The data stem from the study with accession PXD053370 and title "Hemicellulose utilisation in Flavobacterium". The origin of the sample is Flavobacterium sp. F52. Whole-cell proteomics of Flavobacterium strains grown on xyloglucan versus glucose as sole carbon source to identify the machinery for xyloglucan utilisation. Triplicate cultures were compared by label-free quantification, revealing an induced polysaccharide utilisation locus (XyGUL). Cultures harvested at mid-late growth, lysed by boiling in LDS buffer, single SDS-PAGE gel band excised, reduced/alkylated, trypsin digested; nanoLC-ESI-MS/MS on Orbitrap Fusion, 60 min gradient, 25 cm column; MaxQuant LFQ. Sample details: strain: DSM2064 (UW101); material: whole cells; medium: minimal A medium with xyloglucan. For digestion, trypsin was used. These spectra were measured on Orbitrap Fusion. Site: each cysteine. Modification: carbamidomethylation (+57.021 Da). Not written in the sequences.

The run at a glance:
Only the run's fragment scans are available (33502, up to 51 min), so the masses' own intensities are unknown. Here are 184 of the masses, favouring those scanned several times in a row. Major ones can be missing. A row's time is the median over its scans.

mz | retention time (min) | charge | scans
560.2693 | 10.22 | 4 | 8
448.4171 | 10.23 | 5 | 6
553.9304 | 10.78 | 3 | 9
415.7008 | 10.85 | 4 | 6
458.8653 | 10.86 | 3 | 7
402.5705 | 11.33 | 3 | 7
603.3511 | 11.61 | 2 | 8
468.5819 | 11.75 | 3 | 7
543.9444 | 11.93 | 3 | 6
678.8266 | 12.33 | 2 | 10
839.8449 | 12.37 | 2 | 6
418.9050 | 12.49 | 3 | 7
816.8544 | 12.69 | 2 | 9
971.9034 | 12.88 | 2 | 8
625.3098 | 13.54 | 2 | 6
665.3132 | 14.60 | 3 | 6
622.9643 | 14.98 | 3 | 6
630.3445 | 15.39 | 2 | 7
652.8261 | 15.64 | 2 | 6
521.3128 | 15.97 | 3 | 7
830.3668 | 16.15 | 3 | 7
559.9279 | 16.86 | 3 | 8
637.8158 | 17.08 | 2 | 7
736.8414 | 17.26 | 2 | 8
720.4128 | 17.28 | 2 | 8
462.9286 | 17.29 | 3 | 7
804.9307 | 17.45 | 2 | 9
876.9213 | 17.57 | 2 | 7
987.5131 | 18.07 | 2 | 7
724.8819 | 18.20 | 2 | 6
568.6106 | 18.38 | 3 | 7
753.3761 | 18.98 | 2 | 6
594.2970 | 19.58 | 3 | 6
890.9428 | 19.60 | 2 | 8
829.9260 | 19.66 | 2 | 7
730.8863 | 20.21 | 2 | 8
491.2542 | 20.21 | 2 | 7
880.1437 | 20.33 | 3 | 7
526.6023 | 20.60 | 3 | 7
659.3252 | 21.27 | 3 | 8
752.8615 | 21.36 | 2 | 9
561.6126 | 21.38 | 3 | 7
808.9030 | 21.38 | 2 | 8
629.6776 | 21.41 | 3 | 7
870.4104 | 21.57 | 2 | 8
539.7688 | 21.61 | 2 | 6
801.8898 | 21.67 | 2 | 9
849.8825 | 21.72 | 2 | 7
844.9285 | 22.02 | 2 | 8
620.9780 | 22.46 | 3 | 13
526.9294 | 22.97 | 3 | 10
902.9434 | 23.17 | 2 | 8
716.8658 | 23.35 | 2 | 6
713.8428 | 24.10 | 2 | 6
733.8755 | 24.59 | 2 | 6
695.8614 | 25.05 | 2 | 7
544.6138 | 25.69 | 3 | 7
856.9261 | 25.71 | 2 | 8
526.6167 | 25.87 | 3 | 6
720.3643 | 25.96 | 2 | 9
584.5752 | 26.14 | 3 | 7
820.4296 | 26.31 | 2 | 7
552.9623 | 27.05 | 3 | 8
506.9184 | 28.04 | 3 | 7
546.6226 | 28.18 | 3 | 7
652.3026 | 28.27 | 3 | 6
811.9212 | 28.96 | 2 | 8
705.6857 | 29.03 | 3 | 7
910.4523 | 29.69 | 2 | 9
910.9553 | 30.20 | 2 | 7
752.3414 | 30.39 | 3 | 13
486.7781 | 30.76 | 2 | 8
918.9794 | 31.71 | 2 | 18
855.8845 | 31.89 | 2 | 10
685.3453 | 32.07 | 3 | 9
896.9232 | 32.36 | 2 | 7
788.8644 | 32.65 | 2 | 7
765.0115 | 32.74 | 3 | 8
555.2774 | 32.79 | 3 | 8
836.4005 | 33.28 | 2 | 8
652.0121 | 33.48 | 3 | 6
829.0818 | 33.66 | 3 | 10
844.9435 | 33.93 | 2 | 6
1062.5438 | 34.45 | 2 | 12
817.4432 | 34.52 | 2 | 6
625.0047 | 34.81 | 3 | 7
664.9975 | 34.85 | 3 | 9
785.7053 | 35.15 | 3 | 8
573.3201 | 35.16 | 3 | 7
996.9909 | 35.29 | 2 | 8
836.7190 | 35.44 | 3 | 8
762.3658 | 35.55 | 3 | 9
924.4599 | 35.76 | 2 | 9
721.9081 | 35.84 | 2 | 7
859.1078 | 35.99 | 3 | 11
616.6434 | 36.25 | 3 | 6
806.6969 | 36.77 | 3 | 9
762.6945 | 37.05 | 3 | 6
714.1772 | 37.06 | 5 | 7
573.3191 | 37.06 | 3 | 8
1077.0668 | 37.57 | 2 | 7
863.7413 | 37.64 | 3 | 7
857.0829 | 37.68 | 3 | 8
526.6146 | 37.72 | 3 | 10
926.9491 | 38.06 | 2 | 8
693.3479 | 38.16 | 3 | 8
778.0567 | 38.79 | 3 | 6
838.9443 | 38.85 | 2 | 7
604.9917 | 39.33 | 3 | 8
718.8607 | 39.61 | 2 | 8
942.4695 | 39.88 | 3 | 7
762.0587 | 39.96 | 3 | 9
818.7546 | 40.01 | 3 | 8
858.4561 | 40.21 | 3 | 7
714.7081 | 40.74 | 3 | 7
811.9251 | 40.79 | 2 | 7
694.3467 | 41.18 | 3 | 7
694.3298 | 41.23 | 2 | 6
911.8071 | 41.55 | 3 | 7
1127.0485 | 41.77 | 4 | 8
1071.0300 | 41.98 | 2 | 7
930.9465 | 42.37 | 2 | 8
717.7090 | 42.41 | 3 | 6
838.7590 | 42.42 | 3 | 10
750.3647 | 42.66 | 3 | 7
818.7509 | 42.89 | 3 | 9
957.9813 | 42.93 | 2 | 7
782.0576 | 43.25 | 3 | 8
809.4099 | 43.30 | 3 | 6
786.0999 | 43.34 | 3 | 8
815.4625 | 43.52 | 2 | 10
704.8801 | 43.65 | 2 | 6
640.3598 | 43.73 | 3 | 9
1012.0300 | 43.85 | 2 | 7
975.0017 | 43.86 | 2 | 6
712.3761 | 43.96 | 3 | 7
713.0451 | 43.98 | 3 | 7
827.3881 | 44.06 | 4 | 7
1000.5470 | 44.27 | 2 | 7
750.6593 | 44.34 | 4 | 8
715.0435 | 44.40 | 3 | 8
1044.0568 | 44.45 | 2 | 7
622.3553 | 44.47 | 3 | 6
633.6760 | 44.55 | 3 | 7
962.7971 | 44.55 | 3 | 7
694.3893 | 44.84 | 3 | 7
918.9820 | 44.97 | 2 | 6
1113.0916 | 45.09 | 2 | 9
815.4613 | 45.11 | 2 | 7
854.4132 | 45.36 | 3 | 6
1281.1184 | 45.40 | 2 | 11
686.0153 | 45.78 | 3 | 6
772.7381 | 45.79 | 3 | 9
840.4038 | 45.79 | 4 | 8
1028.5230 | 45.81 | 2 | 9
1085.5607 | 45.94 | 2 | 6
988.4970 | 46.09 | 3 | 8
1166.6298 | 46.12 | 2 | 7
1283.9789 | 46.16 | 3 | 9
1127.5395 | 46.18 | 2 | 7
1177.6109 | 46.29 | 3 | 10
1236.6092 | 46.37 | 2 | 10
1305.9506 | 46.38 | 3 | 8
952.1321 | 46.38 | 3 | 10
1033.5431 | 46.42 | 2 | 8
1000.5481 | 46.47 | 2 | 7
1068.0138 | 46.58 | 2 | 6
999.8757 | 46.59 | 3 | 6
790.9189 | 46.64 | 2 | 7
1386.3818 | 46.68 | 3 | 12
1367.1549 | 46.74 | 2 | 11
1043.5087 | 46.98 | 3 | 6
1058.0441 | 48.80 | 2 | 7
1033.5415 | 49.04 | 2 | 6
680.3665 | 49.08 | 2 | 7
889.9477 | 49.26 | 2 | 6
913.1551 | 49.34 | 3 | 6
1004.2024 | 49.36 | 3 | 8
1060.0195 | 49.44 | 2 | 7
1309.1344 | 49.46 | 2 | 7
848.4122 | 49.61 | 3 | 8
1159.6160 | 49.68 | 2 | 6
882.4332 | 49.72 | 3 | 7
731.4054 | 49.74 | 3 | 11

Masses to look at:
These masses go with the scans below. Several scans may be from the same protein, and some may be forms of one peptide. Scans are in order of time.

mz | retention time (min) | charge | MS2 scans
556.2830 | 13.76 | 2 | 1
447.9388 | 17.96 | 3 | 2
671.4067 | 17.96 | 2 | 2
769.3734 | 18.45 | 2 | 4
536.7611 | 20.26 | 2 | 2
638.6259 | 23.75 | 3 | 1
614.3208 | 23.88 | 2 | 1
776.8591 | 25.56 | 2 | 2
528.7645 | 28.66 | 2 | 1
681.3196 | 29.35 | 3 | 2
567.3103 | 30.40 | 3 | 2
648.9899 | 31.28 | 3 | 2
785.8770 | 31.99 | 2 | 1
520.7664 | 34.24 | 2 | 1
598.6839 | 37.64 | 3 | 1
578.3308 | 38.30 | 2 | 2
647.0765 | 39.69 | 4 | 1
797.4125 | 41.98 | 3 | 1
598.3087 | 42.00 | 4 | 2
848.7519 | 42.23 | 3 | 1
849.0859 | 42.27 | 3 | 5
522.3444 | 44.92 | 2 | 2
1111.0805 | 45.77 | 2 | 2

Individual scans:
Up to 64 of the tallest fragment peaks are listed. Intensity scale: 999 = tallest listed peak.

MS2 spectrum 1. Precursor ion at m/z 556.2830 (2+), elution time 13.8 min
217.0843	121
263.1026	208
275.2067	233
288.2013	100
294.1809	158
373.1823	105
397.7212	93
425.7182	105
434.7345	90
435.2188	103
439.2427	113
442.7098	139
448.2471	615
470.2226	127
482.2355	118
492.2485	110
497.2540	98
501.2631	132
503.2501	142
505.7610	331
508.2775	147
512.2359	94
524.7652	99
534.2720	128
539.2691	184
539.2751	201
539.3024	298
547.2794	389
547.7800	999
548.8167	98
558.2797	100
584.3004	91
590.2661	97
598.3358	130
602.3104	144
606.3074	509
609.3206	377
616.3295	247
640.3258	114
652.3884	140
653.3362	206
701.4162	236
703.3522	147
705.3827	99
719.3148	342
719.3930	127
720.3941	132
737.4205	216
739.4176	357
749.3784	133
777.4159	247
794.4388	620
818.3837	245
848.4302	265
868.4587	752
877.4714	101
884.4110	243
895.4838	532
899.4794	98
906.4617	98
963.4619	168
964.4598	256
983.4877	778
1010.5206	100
Potential peptides:
1. TDTGKTDVFK (confident, 99%)
Ions assigned: prec-NH3++ (547.7800); y7 (794.4388); y8++ (448.2471); y8 (895.4838); prec-H2O++ (547.2794); y5 (609.3206); b7 (719.3148); y9++ (505.7610); y7-NH3 (777.4159); b8 (818.3837); y6 (737.4205); y2 (294.1809); y4 (508.2775); b5 (503.2501); y6-NH3 (720.3941); b2 (217.0843); y8-H2O++ (439.2427); y8-H2O (877.4714); y9 (1010.5206); y9-NH3++ (497.2540); y7++ (397.7212)
Another precursor seems to contribute: FDELSEDKK [z=2] - b2 (263.1026); y2 (275.2067); y5 (606.3074); y6 (719.3930); y7 (848.4302); y8 (963.4619)

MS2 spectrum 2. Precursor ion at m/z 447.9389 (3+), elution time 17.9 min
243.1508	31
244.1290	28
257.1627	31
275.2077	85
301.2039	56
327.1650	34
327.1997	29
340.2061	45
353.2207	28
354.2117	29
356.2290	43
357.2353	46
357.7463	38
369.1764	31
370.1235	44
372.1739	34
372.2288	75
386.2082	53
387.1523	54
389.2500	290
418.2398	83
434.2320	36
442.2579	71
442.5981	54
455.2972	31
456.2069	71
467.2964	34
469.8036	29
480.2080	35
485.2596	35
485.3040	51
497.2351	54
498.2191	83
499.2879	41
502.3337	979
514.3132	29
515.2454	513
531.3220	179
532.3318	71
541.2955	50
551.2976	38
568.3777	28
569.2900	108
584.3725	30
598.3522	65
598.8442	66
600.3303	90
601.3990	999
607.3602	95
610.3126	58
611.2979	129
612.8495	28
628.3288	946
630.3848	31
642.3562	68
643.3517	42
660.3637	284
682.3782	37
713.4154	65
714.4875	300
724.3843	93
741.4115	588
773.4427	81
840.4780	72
Potential peptides:
1. KQEELLVLNKK (confident, 99%)
Ions assigned: y5 (601.3990); y4 (502.3337); b5 (628.3288); b6 (741.4115); b4 (515.2454); y6 (714.4875); y3 (389.2500); b5-NH3 (611.2979); y10++ (607.3602); b6-NH3 (724.3843); a5 (600.3303); y2 (275.2077); b4-NH3 (498.2191); y3-NH3 (372.2288); b7 (840.4780); y10-NH3++ (598.8442); b10++ (598.3522); a6 (713.4154); b5-H2O (610.3126); y5++ (301.2039); QEE internal (387.1523); b4-H2O (497.2351); b3 (386.2082); y4-NH3 (485.3040); LNK internal (356.2290); y6++ (357.7463); EELL internal (485.2596); EEL internal (372.1739); b2 (257.1627); b3-NH3 (369.1764); VLNK internal (455.2972); y5-NH3 (584.3725); VLN internal (327.1997); y8-H2O++ (469.8036)

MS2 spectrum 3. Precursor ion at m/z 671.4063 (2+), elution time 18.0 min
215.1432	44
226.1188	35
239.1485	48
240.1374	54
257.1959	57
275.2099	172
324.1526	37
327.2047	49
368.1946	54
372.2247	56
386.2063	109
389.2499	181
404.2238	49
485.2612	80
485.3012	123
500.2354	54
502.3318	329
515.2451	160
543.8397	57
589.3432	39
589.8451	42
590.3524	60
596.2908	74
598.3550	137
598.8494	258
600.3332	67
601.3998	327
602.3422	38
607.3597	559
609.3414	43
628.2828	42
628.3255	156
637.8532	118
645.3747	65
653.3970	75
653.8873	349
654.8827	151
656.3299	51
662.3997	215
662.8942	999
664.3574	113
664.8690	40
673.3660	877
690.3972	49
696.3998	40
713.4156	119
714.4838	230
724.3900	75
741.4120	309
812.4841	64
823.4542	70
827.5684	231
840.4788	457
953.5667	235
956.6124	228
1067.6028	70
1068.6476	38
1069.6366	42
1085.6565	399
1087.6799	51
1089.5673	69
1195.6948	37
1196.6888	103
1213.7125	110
The same neutral mass as scan 2, at another charge and at about the same time. Shared peaks include that scan's b7, b10++, y2, y3, y4, y5, y6 and y10++.
Potential peptides:
1. KQEELLVLNKK (confident, 99%)
Ions assigned: prec-NH3++ (662.8942); y10++ (607.3597); b7 (840.4788); y9 (1085.6565); y4 (502.3318); y5 (601.3998); b6 (741.4120); y10-NH3++ (598.8494); b8 (953.5667); y7 (827.5684); y6 (714.4838); y8 (956.6124); prec-H2O++ (662.3997); y3 (389.2499); y2 (275.2099); b4 (515.2451); b5 (628.3255); b10++ (598.3550); y4-NH3 (485.3012); a6 (713.4156); y10 (1213.7125); b3 (386.2063); y10-NH3 (1196.6888); EELL internal (485.2612); b6-NH3 (724.3900); b7-NH3 (823.4542); b9 (1067.6028); a5 (600.3332); a7 (812.4841); b10-NH3++ iso1 (590.3524); y2-H2O (257.1959); y3-NH3 (372.2247); b3-H2O (368.1946); QEEL internal (500.2354); b2-NH3 (240.1374); VLN internal (327.2047); b2-H2O (239.1485); b10-NH3++ (589.8451); b10-H2O++ (589.3432); b10 (1195.6948)

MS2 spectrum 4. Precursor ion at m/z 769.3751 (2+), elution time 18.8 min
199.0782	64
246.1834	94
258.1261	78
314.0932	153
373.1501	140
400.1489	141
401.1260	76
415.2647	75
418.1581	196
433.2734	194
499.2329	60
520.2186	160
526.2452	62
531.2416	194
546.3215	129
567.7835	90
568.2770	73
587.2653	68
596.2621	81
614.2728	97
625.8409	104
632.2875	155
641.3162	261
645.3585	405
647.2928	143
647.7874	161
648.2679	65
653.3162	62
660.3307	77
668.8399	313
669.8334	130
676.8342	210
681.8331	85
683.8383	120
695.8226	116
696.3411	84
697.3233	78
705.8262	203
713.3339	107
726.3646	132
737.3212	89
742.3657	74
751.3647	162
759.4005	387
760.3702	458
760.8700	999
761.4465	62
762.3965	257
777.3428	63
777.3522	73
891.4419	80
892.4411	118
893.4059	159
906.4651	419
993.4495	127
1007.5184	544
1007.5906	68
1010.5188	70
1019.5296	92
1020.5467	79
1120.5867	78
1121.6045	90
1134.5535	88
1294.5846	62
Potential peptides:
1. SNSELTFNPDGTKK (confident, 99%)
Ions assigned: prec-NH3++ (760.8700); y9 (1007.5184); prec-H2O++ (760.3702); y8 (906.4651); y6 (645.3585); y7 (759.4005); y12++ (668.8399); b4 (418.1581); y4 (433.2734); b5 (531.2416); b8 (893.4059); b6 (632.2875); b4-H2O (400.1489); b6-H2O (614.2728); y10 (1120.5867); y12-NH3++ (660.3307); b4-NH3 (401.1260); y4-H2O (415.2647); y7-NH3 (742.3657)
Another precursor seems to contribute: WAFDKETDKGDVK [z=2] - y2 (246.1834); b2 (258.1261); b4 (520.2186); y5 (546.3215); y7 (762.3965); b6 (777.3522); y8 (891.4419)

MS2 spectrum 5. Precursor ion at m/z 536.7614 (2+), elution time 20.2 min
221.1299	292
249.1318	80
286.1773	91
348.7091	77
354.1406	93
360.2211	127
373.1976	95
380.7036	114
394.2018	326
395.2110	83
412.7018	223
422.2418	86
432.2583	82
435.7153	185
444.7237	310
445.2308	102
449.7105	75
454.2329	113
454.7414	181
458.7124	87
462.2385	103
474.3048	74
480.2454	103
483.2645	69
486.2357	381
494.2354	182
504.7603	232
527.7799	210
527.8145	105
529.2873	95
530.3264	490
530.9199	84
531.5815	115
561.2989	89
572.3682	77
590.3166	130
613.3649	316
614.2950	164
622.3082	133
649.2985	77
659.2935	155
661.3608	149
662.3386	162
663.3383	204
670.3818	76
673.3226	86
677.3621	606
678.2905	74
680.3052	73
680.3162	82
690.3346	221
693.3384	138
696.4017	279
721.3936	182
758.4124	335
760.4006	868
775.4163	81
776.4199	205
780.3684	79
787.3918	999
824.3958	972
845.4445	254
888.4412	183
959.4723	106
Potential peptides:
1. TFM(+15.99)M(+15.99)GLNVK (confident, 99%)
Ions assigned: y7 (824.3958); y7-CH4SO (760.4006); y6 (677.3621); y5 (530.3264); y8++ (486.2357); y6-CH4SO (613.3649); a2 (221.1299); prec-CH4SO++ (504.7603); y7++ (412.7018); y3 (360.2211); y7-CH4SO++ (380.7036); y8-CH4SO++ (454.2329); b6-CH4SO (649.2985)

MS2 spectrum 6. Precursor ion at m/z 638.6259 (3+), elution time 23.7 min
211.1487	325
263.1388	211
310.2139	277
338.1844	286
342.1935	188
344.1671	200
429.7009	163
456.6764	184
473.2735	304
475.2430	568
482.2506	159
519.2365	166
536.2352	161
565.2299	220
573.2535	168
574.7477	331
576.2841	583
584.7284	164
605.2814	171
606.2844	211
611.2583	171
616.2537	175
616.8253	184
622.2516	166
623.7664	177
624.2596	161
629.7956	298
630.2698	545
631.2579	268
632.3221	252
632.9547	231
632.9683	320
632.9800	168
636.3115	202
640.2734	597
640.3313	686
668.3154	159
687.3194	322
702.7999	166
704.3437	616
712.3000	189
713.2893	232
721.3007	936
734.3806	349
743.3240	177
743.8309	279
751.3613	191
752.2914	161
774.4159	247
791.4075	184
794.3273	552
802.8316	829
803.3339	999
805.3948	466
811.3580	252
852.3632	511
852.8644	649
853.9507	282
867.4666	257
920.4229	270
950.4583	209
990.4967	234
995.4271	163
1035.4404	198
Potential peptides:
1. PLVYYDQDDTQTHYR (confident, 99%)
Ions assigned: y12++ iso1 (803.3339); y11++ (721.3007); y12++ (802.8316); y13++ iso1 (852.8644); y5 (704.3437); y4 (576.2841); y3 (475.2430); y12-NH3++ (794.3273); y13++ (852.3632); y6 (805.3948); y5-NH3 (687.3194); b4 (473.2735); y2 (338.1844); b3 (310.2139); y7 (920.4229); y10-NH3++ (631.2579); prec-NH3+++ (632.9547); VY internal (263.1388); y5-NH3++ (344.1671); y8 (1035.4404); b6 (751.3613); y11-H2O++ (712.3000); y9-H2O++ (573.2535)

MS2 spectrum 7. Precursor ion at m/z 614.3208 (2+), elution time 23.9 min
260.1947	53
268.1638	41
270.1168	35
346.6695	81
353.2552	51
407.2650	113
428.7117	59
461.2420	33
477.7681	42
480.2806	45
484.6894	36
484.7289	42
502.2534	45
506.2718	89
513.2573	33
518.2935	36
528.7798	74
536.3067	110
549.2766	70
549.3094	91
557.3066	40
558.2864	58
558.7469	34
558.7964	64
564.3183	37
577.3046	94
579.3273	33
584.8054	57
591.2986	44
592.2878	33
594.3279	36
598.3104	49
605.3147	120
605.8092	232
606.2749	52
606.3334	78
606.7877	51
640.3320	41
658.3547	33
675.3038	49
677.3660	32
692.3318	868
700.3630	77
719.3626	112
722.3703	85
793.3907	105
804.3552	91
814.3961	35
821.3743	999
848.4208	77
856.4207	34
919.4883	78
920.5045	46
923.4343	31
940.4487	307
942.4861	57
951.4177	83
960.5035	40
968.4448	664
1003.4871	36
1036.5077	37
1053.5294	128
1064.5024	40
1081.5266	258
Potential peptides:
1. RSVYADEFIK (confident, 99%)
Ions assigned: b7 (821.3743); b6 (692.3318); b8 (968.4448); a8 (940.4487); b9 (1081.5266); prec-NH3++ (605.8092); y9-H2O (1053.5294); prec-H2O++ (605.3147); y3 (407.2650); y4 (536.3067); b5 (577.3046); a5 (549.3094); b7-NH3 (804.3552); b4 (506.2718); y6 (722.3703); b8-NH3 (951.4177); b6++ (346.6695); y2 (260.1947); b6-NH3 (675.3038); b8++ (484.7289); b9-NH3 (1064.5024); y4-H2O (518.2935)

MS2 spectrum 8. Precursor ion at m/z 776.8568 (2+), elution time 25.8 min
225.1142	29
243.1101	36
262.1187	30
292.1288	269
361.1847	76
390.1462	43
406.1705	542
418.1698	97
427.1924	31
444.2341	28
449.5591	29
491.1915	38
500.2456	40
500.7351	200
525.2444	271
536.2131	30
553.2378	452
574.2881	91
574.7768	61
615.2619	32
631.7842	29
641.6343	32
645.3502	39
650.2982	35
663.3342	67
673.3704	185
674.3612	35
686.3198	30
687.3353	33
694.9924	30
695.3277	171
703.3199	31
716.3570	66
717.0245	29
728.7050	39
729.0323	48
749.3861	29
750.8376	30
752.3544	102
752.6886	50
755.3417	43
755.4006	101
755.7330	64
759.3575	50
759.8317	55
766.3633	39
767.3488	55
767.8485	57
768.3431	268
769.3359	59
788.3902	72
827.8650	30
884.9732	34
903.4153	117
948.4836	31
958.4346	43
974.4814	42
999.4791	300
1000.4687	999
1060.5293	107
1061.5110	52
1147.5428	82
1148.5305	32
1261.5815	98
Potential peptides:
1. YQNFPN(+0.98)DVNVGER (confident, 99%)
Ions assigned: y9 (1000.4687); b3 (406.1705); b4 (553.2378); a4 (525.2444); b2 (292.1288); prec-NH3++ (768.3431); y9++ (500.7351); y6 (673.3704); y12++ (695.3277); y8 (903.4153); y11 (1261.5815); y5 (574.2881); y10 (1147.5428); y3 (361.1847); y7 (788.3902); prec-H2O++ (767.8485); QN internal (243.1101); b5 (650.2982); b4-NH3 (536.2131); NF internal (262.1187); y12-H2O++ (686.3198)

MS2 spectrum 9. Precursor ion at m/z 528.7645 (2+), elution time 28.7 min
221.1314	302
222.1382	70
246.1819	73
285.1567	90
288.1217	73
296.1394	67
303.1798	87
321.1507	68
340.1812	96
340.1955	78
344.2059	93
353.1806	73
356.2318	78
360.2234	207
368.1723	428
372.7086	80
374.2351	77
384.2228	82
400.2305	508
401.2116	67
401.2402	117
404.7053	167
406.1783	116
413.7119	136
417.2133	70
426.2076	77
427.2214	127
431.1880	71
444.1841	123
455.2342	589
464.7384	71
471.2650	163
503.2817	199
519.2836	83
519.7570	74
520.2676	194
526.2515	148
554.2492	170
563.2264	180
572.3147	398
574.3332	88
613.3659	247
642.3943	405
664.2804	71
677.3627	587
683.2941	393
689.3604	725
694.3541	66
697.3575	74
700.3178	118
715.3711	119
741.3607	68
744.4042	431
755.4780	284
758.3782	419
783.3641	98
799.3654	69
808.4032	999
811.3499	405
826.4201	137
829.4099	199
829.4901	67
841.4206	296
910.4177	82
Against scan 5, this peptide measures about 15.99 Da lighter. Shared peaks include scan 5's y3 and y6. Shifted by that mass, divided by the ion's charge: that scan's y7 to 808.4032, y7++ to 404.7053.
Potential peptides:
1. TFMM(+15.99)GLNVK (fairly confident, 95%)
Ions assigned: y7 (808.4032); y6 (677.3627); y7-CH4SO (744.4042); b7 (811.3499); a2 (221.1314); y6-CH4SO (613.3659); y3 (360.2234); y7++ (404.7053); GLN internal (285.1567); GLNV internal (384.2228); b8 (910.4177); y7-CH4SO++ (372.7086); prec-H2O++ (519.7570); y2 (246.1819)

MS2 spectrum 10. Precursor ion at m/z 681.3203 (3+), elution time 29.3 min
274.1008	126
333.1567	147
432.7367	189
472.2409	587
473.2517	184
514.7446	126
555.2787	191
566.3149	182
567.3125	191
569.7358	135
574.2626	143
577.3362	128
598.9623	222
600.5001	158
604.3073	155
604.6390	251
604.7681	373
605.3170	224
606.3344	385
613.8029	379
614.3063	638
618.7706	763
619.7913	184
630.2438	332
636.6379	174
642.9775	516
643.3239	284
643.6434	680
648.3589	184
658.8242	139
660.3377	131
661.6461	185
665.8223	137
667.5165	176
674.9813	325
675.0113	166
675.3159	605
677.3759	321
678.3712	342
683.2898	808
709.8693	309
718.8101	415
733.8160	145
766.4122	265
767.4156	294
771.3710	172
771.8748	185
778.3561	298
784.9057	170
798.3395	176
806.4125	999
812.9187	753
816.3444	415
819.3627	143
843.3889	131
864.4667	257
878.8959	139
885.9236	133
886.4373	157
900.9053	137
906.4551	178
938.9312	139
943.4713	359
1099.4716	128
Potential peptides:
1. DRNDEVSPWHEAFVNAR (confident, 99%)
Ions assigned: y7 (806.4125); b11++ (683.2898); b10++ (618.7706); prec-H2O+++ (675.3159); y8++ (472.2409); y16+++ (642.9775); b12++ (718.8101); b7 (816.3444); y5 (606.3344); y10++ (613.8029); y8 (943.4713); b5 (630.2438); y6 (677.3759); y13++ iso1 (771.8748); b7-H2O (798.3395); y13++ (771.3710); y6-NH3 (660.3377); b9 (1099.4716)

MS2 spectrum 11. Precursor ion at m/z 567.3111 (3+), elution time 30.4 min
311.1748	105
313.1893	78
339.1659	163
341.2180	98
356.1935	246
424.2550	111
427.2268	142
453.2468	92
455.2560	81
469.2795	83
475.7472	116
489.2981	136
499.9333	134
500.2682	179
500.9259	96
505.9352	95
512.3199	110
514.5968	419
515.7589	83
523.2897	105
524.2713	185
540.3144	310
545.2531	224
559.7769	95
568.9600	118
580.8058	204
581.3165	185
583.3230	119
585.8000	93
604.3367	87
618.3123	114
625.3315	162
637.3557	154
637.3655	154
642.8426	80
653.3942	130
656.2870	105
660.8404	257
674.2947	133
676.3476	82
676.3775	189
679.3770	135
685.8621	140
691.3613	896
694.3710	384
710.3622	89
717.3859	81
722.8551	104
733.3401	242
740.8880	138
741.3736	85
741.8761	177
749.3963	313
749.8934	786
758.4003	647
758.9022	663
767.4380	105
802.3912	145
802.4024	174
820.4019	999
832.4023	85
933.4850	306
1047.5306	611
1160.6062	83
Potential peptides:
1. AIQNLINIESDDKVK (confident, 99%)
Ions assigned: y7 (820.4019); y6 (691.3613); y13-NH3++ (749.8934); y13++ iso1 (758.9022); y13++ (758.4003); y9 (1047.5306); y12++ (694.3710); y13-H2O++ (749.3963); b5 (540.3144); y8 (933.4850); IQN internal (356.1935); y10++ (580.8058); y9++ (524.2713); y11++ (637.3557); y7-H2O (802.3912); b4 (427.2268); y12-NH3++ (685.8621); y4 (489.2981); b6 (653.3942); a5 (512.3199); b5-NH3 (523.2897); b7 (767.4380); NLI internal (341.2180); y13+++ (505.9352); y5 (604.3367); y10 (1160.6062); y9-NH3++ (515.7589); NLIN internal (455.2560); b3 (313.1893)

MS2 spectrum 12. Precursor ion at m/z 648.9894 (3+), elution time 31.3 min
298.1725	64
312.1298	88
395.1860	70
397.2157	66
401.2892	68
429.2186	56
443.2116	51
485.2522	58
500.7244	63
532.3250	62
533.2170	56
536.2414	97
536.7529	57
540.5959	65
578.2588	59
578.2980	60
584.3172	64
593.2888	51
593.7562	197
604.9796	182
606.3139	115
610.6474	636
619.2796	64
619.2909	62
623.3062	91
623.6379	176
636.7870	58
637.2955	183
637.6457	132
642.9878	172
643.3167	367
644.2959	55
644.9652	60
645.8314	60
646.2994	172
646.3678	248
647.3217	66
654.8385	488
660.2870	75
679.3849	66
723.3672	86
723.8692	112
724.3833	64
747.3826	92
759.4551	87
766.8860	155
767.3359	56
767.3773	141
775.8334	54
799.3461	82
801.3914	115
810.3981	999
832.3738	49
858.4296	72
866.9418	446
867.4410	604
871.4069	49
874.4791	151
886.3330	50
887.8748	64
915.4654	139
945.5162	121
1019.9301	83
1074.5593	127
Potential peptides:
1. DPLSSHPHEADINMLIR (confident, 99%)
Protein: Methylglyoxal synthase (mgsA, A0A444W5S6, Flavobacterium anhuiense)
Ions assigned: y14++ (810.3981); y16+++ (610.6474); y15++ iso1 (867.4410); y11++ (654.8385); y15++ (866.9418); prec-NH3+++ (643.3167); y5 (646.3678); b11++ (593.7562); b6 (637.2955); prec-H2O+++ (642.9878); y13++ (766.8860); y7 (874.4791); y16++ (915.4654); y9 (1074.5593); y8 (945.5162); y10++ (606.3139); y14-H2O++ (801.3914); y12++ iso1 (723.8692); b10++ (536.2414); SSH internal (312.1298); y6 (759.4551); y12++ (723.3672); y15-NH3++ (858.4296); b4-H2O (395.1860); y3 (401.2892); a3 (298.1725); b6-H2O (619.2796); b9++ (500.7244); y4 (532.3250); y15+++ (578.2980); y11-H2O++ (645.8314); b8 (871.4069)

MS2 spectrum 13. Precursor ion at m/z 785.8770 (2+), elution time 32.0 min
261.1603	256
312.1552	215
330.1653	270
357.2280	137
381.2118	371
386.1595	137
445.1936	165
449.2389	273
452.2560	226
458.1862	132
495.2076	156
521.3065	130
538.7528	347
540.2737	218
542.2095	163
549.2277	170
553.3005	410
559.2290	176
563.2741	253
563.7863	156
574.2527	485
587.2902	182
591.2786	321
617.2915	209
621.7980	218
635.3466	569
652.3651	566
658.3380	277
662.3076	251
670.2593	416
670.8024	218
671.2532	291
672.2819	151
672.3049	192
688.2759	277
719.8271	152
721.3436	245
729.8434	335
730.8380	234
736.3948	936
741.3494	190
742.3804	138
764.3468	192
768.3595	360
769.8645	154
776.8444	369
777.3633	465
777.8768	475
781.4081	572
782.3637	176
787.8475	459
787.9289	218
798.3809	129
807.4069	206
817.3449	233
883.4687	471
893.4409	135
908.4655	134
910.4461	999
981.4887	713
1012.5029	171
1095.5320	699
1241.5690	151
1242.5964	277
Potential peptides:
1. ETVDNEFTGGFINK (fairly confident, 90%)
Ions assigned: y7 (736.3948); y6 (635.3466); y8 (883.4687); prec-NH3++ (777.3633); b6-H2O (670.2593); b6-NH3 (671.2532); b6 (688.2759); b3 (330.1653); y2 (261.1603); y12-NH3++ (662.3076); y13++ (721.3436); b7-H2O (817.3449); b3-H2O (312.1552); b5 (559.2290); y9 (1012.5029); b4 (445.1936); b5-NH3 (542.2095); y10++ (563.7863); y11 (1241.5690); VDNE internal (458.1862); y4 (521.3065)
Another precursor seems to contribute: ITDFNAEEVTAYAK [z=2] - y3 (381.2118); b5 (591.2786); y6 (652.3651); y7 (781.4081); y8 (910.4461); y9 (981.4887); y10 (1095.5320); y11 (1242.5964)

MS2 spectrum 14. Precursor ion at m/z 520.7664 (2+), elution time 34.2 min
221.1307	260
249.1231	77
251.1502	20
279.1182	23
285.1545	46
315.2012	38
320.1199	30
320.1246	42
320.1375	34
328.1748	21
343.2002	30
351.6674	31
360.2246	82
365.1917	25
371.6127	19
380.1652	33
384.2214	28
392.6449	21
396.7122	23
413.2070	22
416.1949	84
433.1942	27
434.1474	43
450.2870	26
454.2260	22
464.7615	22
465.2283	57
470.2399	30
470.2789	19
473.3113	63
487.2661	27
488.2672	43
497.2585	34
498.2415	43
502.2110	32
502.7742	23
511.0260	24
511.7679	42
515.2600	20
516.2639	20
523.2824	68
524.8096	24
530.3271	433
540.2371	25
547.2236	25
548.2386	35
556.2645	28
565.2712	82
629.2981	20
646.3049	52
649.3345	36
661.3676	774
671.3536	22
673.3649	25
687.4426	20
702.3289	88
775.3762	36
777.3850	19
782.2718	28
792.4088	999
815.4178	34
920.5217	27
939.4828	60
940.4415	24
Compared with scan 9, this peptide measures about 16.00 Da lighter. Shared peaks include scan 9's y3. Shifted by that mass, divided by the ion's charge: that scan's y6 to 661.3676, y7 to 792.4088, y7++ to 396.7122.
Potential peptides:
1. TFMMGLNVK (confident, 99%)
Ions assigned: y7 (792.4088); y6 (661.3676); y5 (530.3271); a2 (221.1307); MGLN internal (416.1949); y3 (360.2246); b2 (249.1231); y4 (473.3113); y8 (939.4828); GLN internal (285.1545); prec-H2O++ (511.7679); y7-NH3 (775.3762); b3 (380.1652); y3-NH3 (343.2002); y8++ (470.2399); GLNV internal (384.2214); MMGL internal (433.1942); FM internal (279.1182); y7++ (396.7122)

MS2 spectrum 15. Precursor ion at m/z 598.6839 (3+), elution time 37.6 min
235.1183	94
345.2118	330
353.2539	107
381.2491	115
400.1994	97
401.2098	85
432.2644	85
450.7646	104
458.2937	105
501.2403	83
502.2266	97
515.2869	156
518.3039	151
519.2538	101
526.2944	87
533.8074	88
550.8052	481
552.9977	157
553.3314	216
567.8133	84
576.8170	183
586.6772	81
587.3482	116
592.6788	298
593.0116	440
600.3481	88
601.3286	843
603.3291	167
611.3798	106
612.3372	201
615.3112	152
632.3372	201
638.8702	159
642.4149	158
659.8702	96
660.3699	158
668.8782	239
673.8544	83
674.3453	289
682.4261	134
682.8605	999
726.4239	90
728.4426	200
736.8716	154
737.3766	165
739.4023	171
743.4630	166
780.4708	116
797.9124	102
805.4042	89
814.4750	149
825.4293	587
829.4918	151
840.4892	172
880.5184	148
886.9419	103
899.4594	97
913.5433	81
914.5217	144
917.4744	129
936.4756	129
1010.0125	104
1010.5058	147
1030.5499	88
Potential peptides:
1. HPLGIPIWHTAIIPTK (confident, 99%)
Ions assigned: prec-NH3+++ (593.0116); y3 (345.2118); prec-H2O+++ (592.6788); b12++ (668.8782); y15+++ iso1 (553.3314); b11++ (612.3372); b7 (728.4426); b10++ (576.8170); b11-H2O++ (603.3291); y7 (743.4630); y11++ (638.8702); y6 (642.4149); y15+++ (552.9977); b5 (518.3039); y8 (880.5184); b8 (914.5217); y14++ (780.4708); PLGI internal (381.2491); y4 (458.2937); b12-H2O++ (659.8702); b2 (235.1183); y9++ (533.8074); b9++ (526.2944); b10-H2O++ (567.8133)
Another precursor seems to contribute: QFKDIIGDIYTAEVHHVRPR [z=4] - b4 (519.2538); b5 (632.3372); b8 (917.4744); b9 (1030.5499)

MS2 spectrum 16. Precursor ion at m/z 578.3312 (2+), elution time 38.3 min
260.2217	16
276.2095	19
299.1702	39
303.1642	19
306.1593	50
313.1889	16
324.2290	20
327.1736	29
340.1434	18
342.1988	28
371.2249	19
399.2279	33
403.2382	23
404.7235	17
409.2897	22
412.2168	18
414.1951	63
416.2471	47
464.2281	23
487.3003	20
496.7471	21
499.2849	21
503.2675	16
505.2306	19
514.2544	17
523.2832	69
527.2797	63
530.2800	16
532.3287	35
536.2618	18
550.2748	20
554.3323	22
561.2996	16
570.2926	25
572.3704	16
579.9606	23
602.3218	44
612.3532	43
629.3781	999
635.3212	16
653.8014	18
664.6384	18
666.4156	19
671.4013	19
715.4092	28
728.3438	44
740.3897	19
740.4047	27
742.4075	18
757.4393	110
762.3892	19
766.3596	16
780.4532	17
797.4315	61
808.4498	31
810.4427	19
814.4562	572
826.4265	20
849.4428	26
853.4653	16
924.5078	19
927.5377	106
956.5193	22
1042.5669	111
Potential peptides:
1. LDIGQPLLMR (confident, 99%)
Ions assigned: y5 (629.3781); y7 (814.4562); y9 (1042.5669); y6 (757.4393); y8 (927.5377); DIGQ internal (414.1951); b5 (527.2797); y7-NH3 (797.4315); y2 (306.1593); y5-NH3 (612.3532); IGQ internal (299.1702); y4 (532.3287); b4 (399.2279); b3 (342.1988); y6-NH3 (740.4047); a5 (499.2849); PLL internal (324.2290); a4 (371.2249)

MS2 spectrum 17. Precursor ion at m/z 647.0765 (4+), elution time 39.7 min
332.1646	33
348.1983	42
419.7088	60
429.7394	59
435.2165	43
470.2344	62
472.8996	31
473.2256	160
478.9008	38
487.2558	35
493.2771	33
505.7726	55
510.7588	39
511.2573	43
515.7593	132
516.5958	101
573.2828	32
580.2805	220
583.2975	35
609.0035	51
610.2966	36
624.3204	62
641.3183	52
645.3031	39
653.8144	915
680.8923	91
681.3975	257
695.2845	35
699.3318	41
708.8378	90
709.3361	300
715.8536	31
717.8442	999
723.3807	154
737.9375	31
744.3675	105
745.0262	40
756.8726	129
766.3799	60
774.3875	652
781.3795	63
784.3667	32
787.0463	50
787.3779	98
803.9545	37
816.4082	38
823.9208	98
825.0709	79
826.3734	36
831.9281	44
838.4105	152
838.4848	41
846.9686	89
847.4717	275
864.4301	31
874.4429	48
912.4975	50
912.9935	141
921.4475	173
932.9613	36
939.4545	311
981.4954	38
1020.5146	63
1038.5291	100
Potential peptides:
1. ILEHMVDTVLQFEGDRNHIYR (confident, 99%)
Protein: DNA repair protein RadA (radA, A0A437UAL2, Flavobacterium columnare)
Ions assigned: y11++ (717.8442); y10++ (653.8144); y12++ (774.3875); b8 (939.4545); y11-NH3++ (709.3361); y9++ (580.2805); b8-H2O (921.4475); b6 (723.3807); b7 (838.4105); y8++ (515.7593); y12+++ (516.5958); b9 (1038.5291); y19+++ iso1 (787.3779); y13++ (823.9208); y11-H2O++ (708.8378); b9-H2O (1020.5146); b5 (624.3204); b8++ (470.2344); b7++ (419.7088); y6++ (429.7394); y19+++ (787.0463); y14++ (874.4429); b9-H2O++ iso1 (511.2573); b9-H2O++ (510.7588); y10-NH3++ (645.3031); y11+++ (478.9008); y16++ (981.4954); y7++ (487.2558); y14+++ (583.2975); b4 (493.2771); b15++ (864.4301)

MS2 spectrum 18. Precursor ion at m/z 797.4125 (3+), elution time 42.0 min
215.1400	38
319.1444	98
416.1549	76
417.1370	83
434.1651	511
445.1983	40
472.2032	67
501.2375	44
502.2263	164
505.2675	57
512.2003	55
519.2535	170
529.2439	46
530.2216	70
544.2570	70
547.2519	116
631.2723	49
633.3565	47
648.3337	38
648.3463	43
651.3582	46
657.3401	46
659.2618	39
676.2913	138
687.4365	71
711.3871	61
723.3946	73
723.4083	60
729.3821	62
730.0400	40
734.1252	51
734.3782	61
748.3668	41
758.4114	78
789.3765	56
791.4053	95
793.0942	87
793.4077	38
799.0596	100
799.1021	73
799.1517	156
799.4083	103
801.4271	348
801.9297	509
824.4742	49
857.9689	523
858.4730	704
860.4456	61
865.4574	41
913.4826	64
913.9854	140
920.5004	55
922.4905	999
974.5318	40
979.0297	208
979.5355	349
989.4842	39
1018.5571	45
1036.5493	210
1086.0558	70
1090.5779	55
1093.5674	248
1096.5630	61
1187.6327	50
Potential peptides:
1. GFNDIEISDVIEAYHEVAIKK (fairly confident, 90%)
Ions assigned: y16++ (922.4905); y15++ iso1 (858.4730); y15++ (857.9689); b4 (434.1651); y14++ iso1 (801.9297); y17++ iso1 (979.5355); y14++ (801.4271); y19++ (1093.5674); y18++ (1036.5493); y17++ (979.0297); a5 (519.2535); y16-NH3++ (913.9854); b6 (676.2913); b5 (547.2519); prec-H2O+++ (791.4053); b4-NH3 (417.1370); b4-H2O (416.1549); y6 (687.4365); b5-NH3 (530.2216); NDIE internal (472.2032); y16-H2O++ (913.4826); y19+++ (729.3821); b7 (789.3765); y10 (1187.6327); b5-H2O (529.2439); b6-NH3 (659.2618)

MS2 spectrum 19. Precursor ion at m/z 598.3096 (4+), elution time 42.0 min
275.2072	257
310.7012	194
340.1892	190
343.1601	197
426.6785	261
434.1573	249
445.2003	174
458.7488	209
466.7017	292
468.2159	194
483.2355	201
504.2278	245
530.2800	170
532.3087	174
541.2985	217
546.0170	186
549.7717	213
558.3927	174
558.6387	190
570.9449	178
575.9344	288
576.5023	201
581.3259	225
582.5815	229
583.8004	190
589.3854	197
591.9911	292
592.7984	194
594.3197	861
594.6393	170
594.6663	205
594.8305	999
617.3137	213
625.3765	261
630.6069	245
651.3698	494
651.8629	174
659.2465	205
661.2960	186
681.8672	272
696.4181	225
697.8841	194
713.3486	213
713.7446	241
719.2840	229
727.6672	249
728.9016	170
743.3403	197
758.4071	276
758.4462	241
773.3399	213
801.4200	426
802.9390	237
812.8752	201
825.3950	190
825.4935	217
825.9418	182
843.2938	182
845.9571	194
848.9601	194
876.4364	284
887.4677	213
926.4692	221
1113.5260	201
Potential peptides:
1. GFNDIEISDVIEAYHEVAIKK (tentative, 60%)
Ions assigned: y10++ (594.3197); y14++ (801.4200); y2 (275.2072); y15-H2O++ (848.9601); y5 (558.3927)

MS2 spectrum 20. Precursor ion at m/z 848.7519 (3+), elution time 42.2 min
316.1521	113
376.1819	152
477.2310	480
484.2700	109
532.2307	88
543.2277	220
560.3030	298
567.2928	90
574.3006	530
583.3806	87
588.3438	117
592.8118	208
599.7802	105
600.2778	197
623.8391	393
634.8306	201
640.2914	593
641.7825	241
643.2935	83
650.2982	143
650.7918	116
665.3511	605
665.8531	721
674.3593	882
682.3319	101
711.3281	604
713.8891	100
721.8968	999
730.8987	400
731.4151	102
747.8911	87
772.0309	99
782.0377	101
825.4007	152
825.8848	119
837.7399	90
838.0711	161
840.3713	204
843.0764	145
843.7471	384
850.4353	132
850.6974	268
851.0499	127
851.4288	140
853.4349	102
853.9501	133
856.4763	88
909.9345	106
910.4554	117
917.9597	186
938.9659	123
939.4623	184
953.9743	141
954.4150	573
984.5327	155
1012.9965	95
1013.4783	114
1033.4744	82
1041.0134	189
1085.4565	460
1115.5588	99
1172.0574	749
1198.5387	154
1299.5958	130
Potential peptides:
1. KIDLLDASQYVTIMNEAYTNGGK (fairly confident, 90%)
Ions assigned: b13-H2O++ (721.8968); b12++ (674.3593); b12-NH3++ (665.8531); b12-H2O++ (665.3511); b10++ (574.3006); b13++ (730.8987); b11++ (623.8391); b16++ (917.9597); b9 (984.5327); prec-NH3+++ (843.0764); b15++ (853.4349); b8 (856.4763); b5 (583.3806)

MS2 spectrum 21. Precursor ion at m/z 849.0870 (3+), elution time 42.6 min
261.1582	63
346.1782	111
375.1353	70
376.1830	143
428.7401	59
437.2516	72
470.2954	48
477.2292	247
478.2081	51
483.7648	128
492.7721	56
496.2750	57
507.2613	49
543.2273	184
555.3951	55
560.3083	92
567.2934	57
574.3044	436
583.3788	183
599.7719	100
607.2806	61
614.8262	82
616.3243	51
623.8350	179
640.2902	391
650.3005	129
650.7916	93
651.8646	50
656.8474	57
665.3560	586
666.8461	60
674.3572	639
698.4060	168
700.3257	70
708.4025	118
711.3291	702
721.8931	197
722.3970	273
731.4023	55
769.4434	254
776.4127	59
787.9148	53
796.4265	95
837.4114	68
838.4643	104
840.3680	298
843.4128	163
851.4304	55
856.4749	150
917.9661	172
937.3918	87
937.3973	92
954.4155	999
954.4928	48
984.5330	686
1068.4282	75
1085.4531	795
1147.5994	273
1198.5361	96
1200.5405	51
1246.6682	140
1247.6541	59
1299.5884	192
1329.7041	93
Against scan 20, this peptide measures about 1.01 Da heavier. Recurring here: scan 20's b5, b8, b9, b10++, b11++, b12++ and b16++.
Potential peptides:
1. KIDLLDASQYVTIMNEAYTN(+0.98)GGK (confident, 98%)
Ions assigned: y9 (954.4155); y10 (1085.4531); y7 (711.3291); b9 (984.5330); b12++ (674.3572); b12-H2O++ (665.3560); b10++ (574.3044); y6 (640.2902); y8 (840.3680); b13-NH3++ (722.3970); b10 (1147.5994); b7 (769.4434); y5 (477.2292); b13-H2O++ (721.8931); y12 (1299.5884); y10++ (543.2273); b5 (583.3788); b11++ (623.8350); b16++ (917.9661); b6 (698.4060); prec-NH3+++ (843.4128); b8 (856.4749); y4 (376.1830); b11 (1246.6682); y12++ (650.3005); b9-H2O++ (483.7648); TIM internal (346.1782); b8-H2O (838.4643); y11++ (599.7719); y11 (1198.5361); b14++ (796.4265); b12-H2O (1329.7041); y9-NH3 (937.3918); b11-H2O++ (614.8262); y10-NH3 (1068.4282); MNE internal (375.1353); y3 (261.1582); b8++ (428.7401); b9++ (492.7721); b14-NH3++ (787.9148); b4 (470.2954)

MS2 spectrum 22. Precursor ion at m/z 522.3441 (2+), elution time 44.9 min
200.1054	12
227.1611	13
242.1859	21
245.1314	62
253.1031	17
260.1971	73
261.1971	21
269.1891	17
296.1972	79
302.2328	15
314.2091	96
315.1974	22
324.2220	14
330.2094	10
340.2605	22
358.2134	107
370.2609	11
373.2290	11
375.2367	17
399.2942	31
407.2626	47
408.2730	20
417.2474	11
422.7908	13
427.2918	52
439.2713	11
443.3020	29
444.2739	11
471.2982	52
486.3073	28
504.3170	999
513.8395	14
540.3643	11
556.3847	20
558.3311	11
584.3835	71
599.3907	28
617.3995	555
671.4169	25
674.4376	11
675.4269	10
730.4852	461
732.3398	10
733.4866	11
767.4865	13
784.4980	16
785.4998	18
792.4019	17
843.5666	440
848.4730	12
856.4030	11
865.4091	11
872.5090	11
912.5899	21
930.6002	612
Potential peptides:
1. ISLLLPFLK (confident, 99%)
Ions assigned: y4 (504.3170); y8 (930.6002); y5 (617.3995); y6 (730.4852); y7 (843.5666); LPF internal (358.2134); b3 (314.2091); b3-H2O (296.1972); y2 (260.1971); LLPF internal (471.2982); b4 (427.2918); y3 (407.2626); a4 (399.2942); y4-H2O (486.3073); LLL internal (340.2605); y2-H2O (242.1859); y8-H2O (912.5899); b7 (784.4980); prec-NH3++ (513.8395)

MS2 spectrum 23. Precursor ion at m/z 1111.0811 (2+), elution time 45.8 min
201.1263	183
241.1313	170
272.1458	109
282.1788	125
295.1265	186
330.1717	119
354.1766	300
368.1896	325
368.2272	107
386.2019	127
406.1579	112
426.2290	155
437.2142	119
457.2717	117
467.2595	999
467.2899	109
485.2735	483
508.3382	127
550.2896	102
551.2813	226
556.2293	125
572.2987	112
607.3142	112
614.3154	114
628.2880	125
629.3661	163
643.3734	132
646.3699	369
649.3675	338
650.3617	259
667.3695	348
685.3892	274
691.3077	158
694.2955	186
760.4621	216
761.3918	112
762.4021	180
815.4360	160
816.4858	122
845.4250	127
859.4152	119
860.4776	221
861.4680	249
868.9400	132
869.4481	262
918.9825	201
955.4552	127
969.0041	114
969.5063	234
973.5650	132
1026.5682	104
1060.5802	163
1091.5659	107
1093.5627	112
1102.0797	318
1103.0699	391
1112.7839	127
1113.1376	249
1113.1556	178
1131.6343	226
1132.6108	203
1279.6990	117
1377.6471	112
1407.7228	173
Potential peptides:
1. GNITVSIEEFASIVDEEIKK (confident, 99%)
Ions assigned: b5-H2O (467.2595); b5 (485.2735); y5 (646.3699); b7-H2O (667.3695); b4-H2O (368.1896); prec-H2O++ (1102.0797); b7 (685.3892); y15++ iso1 (869.4481); y17++ iso1 (969.5063); y10 (1131.6343); y7 (860.4776); y12 (1407.7228); y9 (1060.5802); y15++ (868.9400); y8 (973.5650); b4 (386.2019); a5 (457.2717); y17++ (969.0041); EEF internal (406.1579); b6 (572.2987); y6 (761.3918)

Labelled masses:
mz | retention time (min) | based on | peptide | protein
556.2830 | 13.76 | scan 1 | TDTGKTDVFK | -
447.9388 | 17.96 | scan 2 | KQEELLVLNKK | -
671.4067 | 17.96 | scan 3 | KQEELLVLNKK | -
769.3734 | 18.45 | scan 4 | SNSELTFNPDGTKK | -
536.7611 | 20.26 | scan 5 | TFM(+15.99)M(+15.99)GLNVK | -
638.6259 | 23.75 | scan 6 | PLVYYDQDDTQTHYR | -
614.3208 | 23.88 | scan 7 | RSVYADEFIK | -
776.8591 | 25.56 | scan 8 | YQNFPN(+0.98)DVNVGER | -
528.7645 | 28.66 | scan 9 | TFMM(+15.99)GLNVK | -
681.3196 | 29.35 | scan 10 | DRNDEVSPWHEAFVNAR | -
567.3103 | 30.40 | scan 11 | AIQNLINIESDDKVK | -
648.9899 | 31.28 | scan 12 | DPLSSHPHEADINMLIR | mgsA
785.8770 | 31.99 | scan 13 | ETVDNEFTGGFINK | -
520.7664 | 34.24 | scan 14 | TFMMGLNVK | -
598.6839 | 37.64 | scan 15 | HPLGIPIWHTAIIPTK | -
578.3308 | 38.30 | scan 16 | LDIGQPLLMR | -
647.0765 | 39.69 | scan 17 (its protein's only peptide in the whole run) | ILEHMVDTVLQFEGDRNHIYR | radA (rests on one peptide)
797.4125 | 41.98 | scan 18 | GFNDIEISDVIEAYHEVAIKK | -
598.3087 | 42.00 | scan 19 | GFNDIEISDVIEAYHEVAIKK (uncertain) | -
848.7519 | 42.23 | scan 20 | KIDLLDASQYVTIMNEAYTNGGK | -
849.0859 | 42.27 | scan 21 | KIDLLDASQYVTIMNEAYTN(+0.98)GGK | -
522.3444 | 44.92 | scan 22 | ISLLLPFLK | -
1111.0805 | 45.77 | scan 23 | GNITVSIEEFASIVDEEIKK | -